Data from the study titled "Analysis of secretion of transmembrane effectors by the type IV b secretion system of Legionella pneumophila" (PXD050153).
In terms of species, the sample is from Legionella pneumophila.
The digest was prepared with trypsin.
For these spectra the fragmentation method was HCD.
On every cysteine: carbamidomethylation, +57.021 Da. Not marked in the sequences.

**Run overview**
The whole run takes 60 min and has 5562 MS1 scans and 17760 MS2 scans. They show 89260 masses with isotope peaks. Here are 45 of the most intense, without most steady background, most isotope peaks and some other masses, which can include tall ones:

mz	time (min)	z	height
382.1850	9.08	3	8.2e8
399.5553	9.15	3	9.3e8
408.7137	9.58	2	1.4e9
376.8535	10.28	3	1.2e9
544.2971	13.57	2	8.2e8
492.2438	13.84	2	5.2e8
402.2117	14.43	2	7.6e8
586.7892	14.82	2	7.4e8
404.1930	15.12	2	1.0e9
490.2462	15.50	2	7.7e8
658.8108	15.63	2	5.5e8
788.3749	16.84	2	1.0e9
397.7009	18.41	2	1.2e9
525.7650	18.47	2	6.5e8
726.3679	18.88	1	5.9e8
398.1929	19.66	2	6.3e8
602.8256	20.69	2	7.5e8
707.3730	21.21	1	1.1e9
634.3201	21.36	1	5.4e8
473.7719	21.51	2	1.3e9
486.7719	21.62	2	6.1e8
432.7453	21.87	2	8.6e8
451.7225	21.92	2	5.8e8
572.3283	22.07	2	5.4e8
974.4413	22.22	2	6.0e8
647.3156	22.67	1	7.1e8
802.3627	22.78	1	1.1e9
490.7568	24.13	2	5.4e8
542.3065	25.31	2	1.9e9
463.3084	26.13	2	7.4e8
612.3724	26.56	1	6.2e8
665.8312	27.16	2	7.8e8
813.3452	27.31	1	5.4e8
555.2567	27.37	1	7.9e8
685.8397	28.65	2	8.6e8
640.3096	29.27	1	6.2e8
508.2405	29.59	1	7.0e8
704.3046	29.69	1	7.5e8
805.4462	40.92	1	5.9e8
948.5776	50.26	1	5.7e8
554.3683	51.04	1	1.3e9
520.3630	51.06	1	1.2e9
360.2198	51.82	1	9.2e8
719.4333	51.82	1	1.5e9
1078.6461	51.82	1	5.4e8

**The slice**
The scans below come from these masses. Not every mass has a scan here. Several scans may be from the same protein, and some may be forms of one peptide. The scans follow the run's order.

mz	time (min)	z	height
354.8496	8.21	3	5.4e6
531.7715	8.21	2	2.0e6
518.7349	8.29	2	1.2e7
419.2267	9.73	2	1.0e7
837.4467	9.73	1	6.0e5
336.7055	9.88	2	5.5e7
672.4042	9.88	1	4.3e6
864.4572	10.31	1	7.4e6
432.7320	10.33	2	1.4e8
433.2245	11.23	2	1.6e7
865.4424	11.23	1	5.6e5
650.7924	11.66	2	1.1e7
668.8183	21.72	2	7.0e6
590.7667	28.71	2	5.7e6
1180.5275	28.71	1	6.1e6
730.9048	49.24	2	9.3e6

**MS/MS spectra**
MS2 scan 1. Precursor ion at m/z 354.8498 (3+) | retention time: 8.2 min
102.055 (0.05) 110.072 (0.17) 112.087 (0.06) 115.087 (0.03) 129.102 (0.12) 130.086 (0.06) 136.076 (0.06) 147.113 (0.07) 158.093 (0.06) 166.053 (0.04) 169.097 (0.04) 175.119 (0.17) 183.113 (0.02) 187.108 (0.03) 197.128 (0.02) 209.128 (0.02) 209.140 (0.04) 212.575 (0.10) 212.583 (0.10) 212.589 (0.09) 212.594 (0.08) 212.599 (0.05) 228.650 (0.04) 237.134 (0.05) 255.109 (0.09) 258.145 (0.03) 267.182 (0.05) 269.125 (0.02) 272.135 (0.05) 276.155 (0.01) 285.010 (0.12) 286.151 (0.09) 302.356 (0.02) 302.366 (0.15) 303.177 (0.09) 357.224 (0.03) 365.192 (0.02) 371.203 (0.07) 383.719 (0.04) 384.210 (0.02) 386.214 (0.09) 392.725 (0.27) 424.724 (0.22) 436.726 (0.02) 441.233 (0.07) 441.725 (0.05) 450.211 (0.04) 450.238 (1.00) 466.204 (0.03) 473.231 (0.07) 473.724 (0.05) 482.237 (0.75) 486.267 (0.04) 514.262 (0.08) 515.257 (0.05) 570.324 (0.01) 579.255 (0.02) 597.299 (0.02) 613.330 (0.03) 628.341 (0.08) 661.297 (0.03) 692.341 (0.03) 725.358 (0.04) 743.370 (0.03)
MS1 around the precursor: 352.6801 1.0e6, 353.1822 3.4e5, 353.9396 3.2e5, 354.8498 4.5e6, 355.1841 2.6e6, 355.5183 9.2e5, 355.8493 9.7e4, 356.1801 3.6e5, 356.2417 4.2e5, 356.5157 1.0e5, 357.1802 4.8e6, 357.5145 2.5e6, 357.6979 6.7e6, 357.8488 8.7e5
Assignment: VDRLEM(+15.99)QR
Probability correct: 0.99
Source protein: Glycine zipper 2TM domain-containing protein (C3928_04420, A0A2S6F1K9)
Identified fragments:
102.06  immonium E
112.09  immonium R-NH3
158.09  y1-NH3
175.12  y1
187.11  a2
286.15  y2-NH3
303.18  y2
371.20  b3
386.21  y3-CH4SO
392.73  y6-CH4SO^2
424.72  y6^2
450.21  y3
450.24  y7-CH4SO^2
473.23  y7-H2O^2
473.72  y7-NH3^2
482.24  y7^2
514.26  internal-DRLE
515.26  y4-CH4SO
579.26  y4
613.33  b5
628.34  y5-CH4SO
692.34  y5

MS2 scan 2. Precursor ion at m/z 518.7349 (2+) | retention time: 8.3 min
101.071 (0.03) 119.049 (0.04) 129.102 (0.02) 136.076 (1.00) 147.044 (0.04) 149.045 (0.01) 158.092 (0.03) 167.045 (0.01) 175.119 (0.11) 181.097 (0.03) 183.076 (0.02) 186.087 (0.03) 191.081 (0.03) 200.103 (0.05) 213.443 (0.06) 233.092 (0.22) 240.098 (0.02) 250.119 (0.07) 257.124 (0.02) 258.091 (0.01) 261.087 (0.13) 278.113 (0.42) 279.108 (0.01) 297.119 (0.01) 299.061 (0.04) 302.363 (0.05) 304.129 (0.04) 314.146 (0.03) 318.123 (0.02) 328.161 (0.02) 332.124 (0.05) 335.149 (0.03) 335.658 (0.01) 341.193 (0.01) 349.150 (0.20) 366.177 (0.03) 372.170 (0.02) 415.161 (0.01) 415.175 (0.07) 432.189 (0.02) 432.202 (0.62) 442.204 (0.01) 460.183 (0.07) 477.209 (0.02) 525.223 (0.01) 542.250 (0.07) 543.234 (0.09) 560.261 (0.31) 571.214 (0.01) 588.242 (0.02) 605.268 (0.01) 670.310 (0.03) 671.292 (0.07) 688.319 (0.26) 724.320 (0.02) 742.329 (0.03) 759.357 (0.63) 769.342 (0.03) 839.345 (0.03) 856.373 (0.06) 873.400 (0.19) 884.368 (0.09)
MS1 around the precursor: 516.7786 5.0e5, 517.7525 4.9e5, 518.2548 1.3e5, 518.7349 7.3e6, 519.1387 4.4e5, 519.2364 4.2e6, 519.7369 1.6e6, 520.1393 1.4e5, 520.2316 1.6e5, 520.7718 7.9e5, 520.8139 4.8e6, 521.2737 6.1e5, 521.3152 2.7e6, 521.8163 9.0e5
Assignment: YNAQQPCR
Probability correct: 0.99
Source protein: Glycine zipper 2TM domain-containing protein (C3928_04420, A0A2S6F1K9)
Identified fragments:
101.07  immonium Q
136.08  immonium Y
158.09  y1-NH3
175.12  y1
186.09  internal-NA
200.10  internal-AQ
250.12  a2
257.12  internal-QQ
258.09  internal-PC
261.09  b2-NH3
278.11  b2
314.15  internal-NAQ
318.12  y2-NH3
328.16  internal-AQQ
332.12  b3-NH3
335.15  y2
349.15  b3
415.18  y3-NH3
432.20  y3
442.20  internal-NAQQ
460.18  b4-NH3
477.21  b4
542.25  y4-H2O
543.23  y4-NH3
560.26  y4
588.24  b5-NH3
605.27  b5
671.29  y5-NH3
688.32  y5
742.33  y6-NH3
759.36  y6
856.37  y7-NH3
873.40  y7

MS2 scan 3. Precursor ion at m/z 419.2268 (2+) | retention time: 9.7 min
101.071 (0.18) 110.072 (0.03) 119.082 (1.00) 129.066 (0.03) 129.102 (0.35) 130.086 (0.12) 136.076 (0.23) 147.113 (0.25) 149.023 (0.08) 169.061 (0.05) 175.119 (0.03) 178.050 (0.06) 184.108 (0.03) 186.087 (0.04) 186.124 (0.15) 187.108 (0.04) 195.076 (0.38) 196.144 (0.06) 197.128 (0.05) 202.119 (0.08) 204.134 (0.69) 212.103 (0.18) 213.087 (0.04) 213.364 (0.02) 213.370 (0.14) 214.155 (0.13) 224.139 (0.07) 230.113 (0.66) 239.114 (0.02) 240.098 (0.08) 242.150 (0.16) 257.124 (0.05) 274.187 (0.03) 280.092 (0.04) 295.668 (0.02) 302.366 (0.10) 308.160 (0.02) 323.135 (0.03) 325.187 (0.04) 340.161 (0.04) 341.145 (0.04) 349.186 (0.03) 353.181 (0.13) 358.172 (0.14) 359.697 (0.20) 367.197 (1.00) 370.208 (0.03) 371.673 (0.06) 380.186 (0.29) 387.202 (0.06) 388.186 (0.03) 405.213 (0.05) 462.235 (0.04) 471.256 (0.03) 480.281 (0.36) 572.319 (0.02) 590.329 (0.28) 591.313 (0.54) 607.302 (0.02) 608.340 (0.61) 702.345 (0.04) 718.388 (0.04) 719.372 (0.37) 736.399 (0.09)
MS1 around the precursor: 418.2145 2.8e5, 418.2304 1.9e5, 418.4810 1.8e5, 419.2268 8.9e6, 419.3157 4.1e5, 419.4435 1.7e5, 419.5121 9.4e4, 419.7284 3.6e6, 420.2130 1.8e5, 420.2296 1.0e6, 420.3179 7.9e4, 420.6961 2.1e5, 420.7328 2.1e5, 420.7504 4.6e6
Assignment: TQQIYGK
Probability correct: 0.99
Source protein: Glycine zipper 2TM domain-containing protein (C3928_04420, A0A2S6F1K9)
Identified fragments:
101.07  immonium Q
129.10  y1-H2O
130.09  y1-NH3
136.08  immonium Y
147.11  y1
186.12  y2-H2O
187.11  y2-NH3
202.12  a2
204.13  y2
212.10  b2-H2O
213.09  b2-NH3
214.16  internal-QI-CO
230.11  b2
242.15  internal-QI
257.12  internal-QQ
340.16  b3-H2O
341.15  b3-NH3
349.19  y3-H2O
358.17  b3
367.20  y3
370.21  internal-QQI
405.21  internal-QIY
462.24  internal-QIYG
471.26  b4
480.28  y4
591.31  y5-NH3
608.34  y5
719.37  y6-NH3
736.40  y6

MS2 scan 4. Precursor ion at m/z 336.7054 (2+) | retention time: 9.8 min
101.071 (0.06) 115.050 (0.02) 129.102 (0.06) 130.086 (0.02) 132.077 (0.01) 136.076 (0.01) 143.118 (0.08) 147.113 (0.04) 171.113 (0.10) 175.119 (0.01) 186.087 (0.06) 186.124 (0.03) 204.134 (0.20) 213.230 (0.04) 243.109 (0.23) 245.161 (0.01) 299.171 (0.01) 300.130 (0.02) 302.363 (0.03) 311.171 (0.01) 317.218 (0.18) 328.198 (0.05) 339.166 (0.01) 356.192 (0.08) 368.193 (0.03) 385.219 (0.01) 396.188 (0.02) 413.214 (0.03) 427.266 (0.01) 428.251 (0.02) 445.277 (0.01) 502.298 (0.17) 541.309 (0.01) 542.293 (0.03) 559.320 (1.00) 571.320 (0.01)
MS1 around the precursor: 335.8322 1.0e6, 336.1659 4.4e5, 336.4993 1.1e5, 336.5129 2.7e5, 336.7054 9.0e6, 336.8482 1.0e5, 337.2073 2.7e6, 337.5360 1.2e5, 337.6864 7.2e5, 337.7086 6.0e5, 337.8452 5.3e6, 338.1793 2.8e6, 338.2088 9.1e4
Assignment: LGGQIGK
Probability correct: 0.99
Source protein: Glycine zipper 2TM domain-containing protein (C3928_04420, A0A2S6F1K9)
Identified fragments:
101.07  immonium Q
115.05  internal-GG
129.10  y1-H2O
130.09  y1-NH3
143.12  a2
147.11  y1
171.11  b2
186.09  internal-GQ
186.12  y2-H2O
204.13  y2
243.11  internal-GGQ
299.17  internal-GQI
317.22  y3
328.20  a4
339.17  b4-NH3
356.19  b4
427.27  y4-H2O
428.25  y4-NH3
445.28  y4
502.30  y5
542.29  y6-NH3
559.32  y6

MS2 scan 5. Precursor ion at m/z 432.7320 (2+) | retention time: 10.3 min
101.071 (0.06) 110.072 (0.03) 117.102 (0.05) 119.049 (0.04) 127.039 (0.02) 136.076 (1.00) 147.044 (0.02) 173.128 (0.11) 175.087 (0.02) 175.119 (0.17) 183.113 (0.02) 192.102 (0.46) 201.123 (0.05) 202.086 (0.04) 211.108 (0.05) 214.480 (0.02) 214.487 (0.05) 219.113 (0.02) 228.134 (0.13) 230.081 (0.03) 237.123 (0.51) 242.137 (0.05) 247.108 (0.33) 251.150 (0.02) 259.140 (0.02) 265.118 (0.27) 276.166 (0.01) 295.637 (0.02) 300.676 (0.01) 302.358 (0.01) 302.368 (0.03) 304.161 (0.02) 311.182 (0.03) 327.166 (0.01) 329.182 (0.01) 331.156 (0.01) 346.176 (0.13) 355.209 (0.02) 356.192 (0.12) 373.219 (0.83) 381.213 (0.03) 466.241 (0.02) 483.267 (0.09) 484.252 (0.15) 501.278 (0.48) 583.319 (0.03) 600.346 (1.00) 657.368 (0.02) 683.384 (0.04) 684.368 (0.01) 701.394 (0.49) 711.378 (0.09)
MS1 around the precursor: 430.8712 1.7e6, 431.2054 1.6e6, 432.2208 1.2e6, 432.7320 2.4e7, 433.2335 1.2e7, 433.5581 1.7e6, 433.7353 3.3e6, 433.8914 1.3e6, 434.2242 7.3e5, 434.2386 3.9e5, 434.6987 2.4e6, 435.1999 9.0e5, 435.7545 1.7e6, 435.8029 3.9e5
Assignment: YTVQPTR
Probability correct: 0.99
Source protein: Glycine zipper 2TM domain-containing protein (C3928_04420, A0A2S6F1K9)
Identified fragments:
101.07  immonium Q
136.08  immonium Y
173.13  internal-TV-CO
175.12  y1
183.11  internal-TV-H2O
201.12  internal-TV
228.13  internal-VQ
237.12  a2
242.14  y4-H2O^2
247.11  b2-H2O
259.14  y2-NH3
265.12  b2
276.17  y2
300.68  y5^2
327.17  internal-QPT
329.18  internal-TVQ
346.18  b3-H2O
355.21  y3-H2O
356.19  y3-NH3
373.22  y3
483.27  y4-H2O
484.25  y4-NH3
501.28  y4
583.32  y5-NH3
600.35  y5
683.38  y6-H2O
684.37  y6-NH3
701.39  y6

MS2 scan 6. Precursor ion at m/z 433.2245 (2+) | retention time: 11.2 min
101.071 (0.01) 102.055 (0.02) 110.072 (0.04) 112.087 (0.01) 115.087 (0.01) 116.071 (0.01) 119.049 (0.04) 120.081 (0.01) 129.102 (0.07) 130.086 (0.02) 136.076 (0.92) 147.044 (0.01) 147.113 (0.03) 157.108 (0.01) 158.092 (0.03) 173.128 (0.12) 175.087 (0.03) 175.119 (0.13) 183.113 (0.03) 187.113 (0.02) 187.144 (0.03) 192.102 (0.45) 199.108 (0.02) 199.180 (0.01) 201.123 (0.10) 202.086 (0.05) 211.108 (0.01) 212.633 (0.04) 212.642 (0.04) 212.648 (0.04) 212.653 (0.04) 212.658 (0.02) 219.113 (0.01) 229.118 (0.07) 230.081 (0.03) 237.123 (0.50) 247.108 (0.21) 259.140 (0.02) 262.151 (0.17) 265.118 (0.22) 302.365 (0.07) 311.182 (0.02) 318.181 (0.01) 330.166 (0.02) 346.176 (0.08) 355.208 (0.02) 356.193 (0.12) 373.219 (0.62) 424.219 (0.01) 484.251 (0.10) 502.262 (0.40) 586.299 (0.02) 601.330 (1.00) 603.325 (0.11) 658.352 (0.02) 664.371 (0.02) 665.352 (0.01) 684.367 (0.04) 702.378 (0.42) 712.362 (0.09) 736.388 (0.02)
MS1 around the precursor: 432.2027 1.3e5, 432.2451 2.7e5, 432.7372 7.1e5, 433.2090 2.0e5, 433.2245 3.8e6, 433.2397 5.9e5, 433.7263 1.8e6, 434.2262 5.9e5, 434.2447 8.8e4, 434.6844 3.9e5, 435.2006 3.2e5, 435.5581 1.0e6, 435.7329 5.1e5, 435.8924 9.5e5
Relative to scan 5, the neutral mass is about 0.98 Da heavier. Shared peaks include scan 5's b2, y1 and y3. Moved by the same mass: scan 5's y4 to 502.26, y5 to 601.33, y6 to 702.38.
Assignment: YTVQ(+0.98)PTR
Probability correct: 0.99
Source protein: Glycine zipper 2TM domain-containing protein (C3928_04420, A0A2S6F1K9)
Identified fragments:
112.09  immonium R-NH3
136.08  immonium Y
157.11  y1-H2O
158.09  y1-NH3
173.13  internal-TV-CO
175.12  y1
183.11  internal-TV-H2O
199.11  internal-PT
201.12  internal-TV
229.12  internal-VQ(+0.98)
237.12  a2
247.11  b2-H2O
259.14  y2-NH3
265.12  b2
330.17  internal-TVQ(+0.98)
346.18  b3-H2O
355.21  y3-H2O
356.19  y3-NH3
373.22  y3
424.22  parent-H2O^2
484.25  y4-H2O
502.26  y4
601.33  y5
684.37  y6-H2O
702.38  y6

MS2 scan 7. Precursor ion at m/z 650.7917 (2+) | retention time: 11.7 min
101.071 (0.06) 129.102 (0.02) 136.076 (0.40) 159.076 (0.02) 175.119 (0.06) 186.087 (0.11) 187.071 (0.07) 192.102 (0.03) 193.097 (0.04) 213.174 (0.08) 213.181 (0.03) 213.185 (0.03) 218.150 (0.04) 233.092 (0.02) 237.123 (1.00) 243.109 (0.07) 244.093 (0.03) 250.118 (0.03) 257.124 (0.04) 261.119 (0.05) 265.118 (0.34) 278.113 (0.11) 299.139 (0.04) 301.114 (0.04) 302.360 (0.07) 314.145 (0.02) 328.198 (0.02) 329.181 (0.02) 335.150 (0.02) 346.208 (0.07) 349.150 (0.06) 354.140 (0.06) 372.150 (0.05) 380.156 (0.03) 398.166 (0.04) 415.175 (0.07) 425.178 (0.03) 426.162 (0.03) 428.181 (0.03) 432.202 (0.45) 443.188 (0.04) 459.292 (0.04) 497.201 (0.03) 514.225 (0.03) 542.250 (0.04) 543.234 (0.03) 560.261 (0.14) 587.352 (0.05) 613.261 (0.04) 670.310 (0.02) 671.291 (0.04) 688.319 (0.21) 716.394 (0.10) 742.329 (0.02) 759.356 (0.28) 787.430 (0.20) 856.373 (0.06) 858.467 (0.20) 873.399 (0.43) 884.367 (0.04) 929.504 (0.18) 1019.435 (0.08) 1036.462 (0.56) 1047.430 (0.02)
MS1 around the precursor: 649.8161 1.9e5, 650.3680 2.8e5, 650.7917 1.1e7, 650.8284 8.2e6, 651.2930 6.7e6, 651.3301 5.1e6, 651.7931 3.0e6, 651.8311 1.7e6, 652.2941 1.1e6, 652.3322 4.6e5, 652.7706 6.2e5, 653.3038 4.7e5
Compared with scan 2, the neutral mass is about 264.11 Da heavier. The peaks in common include scan 2's y1, y2, y3, y4, y5, y6 and y7. Moved by the same mass: scan 2's b3 to 613.26 (b5 here).
Assignment: TYYNAQQPCR
Probability correct: 0.99
Source protein: Glycine zipper 2TM domain-containing protein (C3928_04420, A0A2S6F1K9)
Identified fragments:
101.07  immonium Q
136.08  immonium Y
175.12  y1
186.09  internal-NA
237.12  a2
250.12  internal-YN-CO
257.12  internal-QQ
265.12  b2
278.11  internal-YN
314.15  internal-NAQ
335.15  y2
349.15  internal-YNA
415.18  y3-NH3
428.18  b3
432.20  y3
542.25  y4-H2O
543.23  y4-NH3
560.26  y4
613.26  b5
671.29  y5-NH3
688.32  y5
742.33  y6-NH3
759.36  y6
856.37  y7-NH3
873.40  y7
1019.44  y8-NH3
1036.46  y8
Likely also present: ADGQAAAEQIQAK (2+, m/z 650.83): b2 187.07, y2 218.15, b3 244.09, y3 346.21, b4 372.15, b5 443.19, y4 459.29, b6 514.23, y5 587.35, y6 716.39, y7 787.43, y8 858.47, y9 929.50

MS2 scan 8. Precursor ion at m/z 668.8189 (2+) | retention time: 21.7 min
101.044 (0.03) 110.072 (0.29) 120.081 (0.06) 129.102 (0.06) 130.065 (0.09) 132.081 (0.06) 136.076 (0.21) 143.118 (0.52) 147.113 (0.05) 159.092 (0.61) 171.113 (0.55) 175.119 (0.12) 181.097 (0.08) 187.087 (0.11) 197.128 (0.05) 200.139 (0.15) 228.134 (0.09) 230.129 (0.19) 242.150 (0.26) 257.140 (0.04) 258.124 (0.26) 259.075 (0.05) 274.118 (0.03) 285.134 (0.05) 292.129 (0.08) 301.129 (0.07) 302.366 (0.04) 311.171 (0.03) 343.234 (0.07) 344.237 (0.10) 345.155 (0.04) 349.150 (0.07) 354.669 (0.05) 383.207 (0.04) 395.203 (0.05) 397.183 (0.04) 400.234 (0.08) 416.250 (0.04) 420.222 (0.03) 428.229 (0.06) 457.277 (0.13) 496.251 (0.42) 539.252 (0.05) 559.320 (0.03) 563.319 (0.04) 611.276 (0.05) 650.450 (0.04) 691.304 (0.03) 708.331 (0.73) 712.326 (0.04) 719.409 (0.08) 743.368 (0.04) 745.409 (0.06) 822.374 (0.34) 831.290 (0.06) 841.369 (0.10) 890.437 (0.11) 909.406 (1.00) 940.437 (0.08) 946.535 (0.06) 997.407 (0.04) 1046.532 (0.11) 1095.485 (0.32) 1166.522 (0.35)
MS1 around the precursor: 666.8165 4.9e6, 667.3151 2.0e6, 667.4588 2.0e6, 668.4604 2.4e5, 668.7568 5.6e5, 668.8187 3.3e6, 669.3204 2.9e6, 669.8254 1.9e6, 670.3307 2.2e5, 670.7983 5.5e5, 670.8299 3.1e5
Assignment: AVAWSNPDTGYR
Probability correct: 0.99
Source protein: Glycine zipper 2TM domain-containing protein (C3928_04420, A0A2S6F1K9)
Identified fragments:
136.08  immonium Y
143.12  a2
159.09  immonium W
171.11  b2
175.12  y1
230.13  internal-AW-CO
242.15  b3
258.12  internal-AW
274.12  internal-WS
345.16  internal-AWS
354.67  y6^2
395.20  y3
400.23  a4
428.23  b4
496.25  y4
611.28  y5
691.30  y6-NH3
708.33  y6
822.37  y7
909.41  y8
1095.49  y9
1166.52  y10

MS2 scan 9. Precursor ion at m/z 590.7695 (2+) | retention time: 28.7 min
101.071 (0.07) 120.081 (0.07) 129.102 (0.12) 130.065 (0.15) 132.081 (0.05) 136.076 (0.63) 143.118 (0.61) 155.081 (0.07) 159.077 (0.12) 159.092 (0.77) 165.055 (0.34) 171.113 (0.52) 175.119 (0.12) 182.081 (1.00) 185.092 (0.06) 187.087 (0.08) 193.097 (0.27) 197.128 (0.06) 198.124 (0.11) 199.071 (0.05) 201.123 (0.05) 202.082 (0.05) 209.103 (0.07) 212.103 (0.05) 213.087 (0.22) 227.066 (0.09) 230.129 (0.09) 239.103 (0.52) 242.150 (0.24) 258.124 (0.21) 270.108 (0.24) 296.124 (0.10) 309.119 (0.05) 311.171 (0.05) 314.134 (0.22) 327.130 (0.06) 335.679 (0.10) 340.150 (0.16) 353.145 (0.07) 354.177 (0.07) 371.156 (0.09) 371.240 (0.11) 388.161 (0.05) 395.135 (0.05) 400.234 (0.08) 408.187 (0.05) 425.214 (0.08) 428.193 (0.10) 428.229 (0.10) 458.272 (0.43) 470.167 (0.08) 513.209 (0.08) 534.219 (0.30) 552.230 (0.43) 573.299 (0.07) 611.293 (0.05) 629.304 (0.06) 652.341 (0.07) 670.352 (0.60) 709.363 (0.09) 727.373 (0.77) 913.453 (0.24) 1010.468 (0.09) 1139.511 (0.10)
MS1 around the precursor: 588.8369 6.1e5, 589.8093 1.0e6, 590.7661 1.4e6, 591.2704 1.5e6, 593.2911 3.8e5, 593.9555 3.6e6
Relative to scan 8, the neutral mass is about 156.10 Da lighter. Shared peaks include that scan's b2, b3 and b4. Moved by the same mass: scan 8's y3 to 239.10 (y2 here), y4 to 340.15 (y3 here), y6 to 552.23 (y5 here).
Assignment: AVAWSNPDTGY
Probability correct: 0.99
Source protein: Glycine zipper 2TM domain-containing protein (C3928_04420, A0A2S6F1K9)
Identified fragments:
136.08  immonium Y
143.12  a2
159.08  internal-TG
159.09  immonium W
171.11  b2
182.08  y1
185.09  internal-PD-CO
202.08  internal-SN
212.10  internal-NP
213.09  internal-PD
230.13  internal-AW-CO
239.10  y2
242.15  b3
258.12  internal-AW
296.12  internal-PDT-H2O
314.13  internal-PDT
327.13  internal-NPD
340.15  y3
371.16  internal-PDTG
388.16  internal-WSN
400.23  a4
428.23  b4
534.22  y5-H2O
552.23  y5
611.29  b6-H2O
629.30  b6

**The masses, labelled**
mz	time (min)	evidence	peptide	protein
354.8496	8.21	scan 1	VDRLEM(+15.99)QR	Glycine zipper 2TM domain-containing protein (A0A2S6F1K9)
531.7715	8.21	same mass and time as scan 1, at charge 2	VDRLEM(+15.99)QR	Glycine zipper 2TM domain-containing protein (A0A2S6F1K9)
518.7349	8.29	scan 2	YNAQQPCR	Glycine zipper 2TM domain-containing protein (A0A2S6F1K9)
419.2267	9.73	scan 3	TQQIYGK	Glycine zipper 2TM domain-containing protein (A0A2S6F1K9)
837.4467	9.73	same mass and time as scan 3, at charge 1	TQQIYGK	Glycine zipper 2TM domain-containing protein (A0A2S6F1K9)
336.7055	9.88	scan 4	LGGQIGK	Glycine zipper 2TM domain-containing protein (A0A2S6F1K9)
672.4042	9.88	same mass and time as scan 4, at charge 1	LGGQIGK	Glycine zipper 2TM domain-containing protein (A0A2S6F1K9)
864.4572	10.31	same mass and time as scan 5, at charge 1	YTVQPTR	Glycine zipper 2TM domain-containing protein (A0A2S6F1K9)
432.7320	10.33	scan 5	YTVQPTR	Glycine zipper 2TM domain-containing protein (A0A2S6F1K9)
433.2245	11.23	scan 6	YTVQ(+0.98)PTR	Glycine zipper 2TM domain-containing protein (A0A2S6F1K9)
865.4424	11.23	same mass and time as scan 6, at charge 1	YTVQ(+0.98)PTR	Glycine zipper 2TM domain-containing protein (A0A2S6F1K9)
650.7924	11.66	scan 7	TYYNAQQPCR	Glycine zipper 2TM domain-containing protein (A0A2S6F1K9)
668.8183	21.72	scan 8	AVAWSNPDTGYR	Glycine zipper 2TM domain-containing protein (A0A2S6F1K9)
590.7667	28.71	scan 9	AVAWSNPDTGY	Glycine zipper 2TM domain-containing protein (A0A2S6F1K9)
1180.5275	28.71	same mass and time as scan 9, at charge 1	AVAWSNPDTGY	Glycine zipper 2TM domain-containing protein (A0A2S6F1K9)
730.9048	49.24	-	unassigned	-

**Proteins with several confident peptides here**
- Scans 1, 2, 3, 4, 5, 6, 7, 8 and 9: 8 peptides of Glycine zipper 2TM domain-containing protein (C3928_04420, A0A2S6F1K9). These scans cover residues 62-68, 73-80, 90-118 and 130-136 of its 149 residues.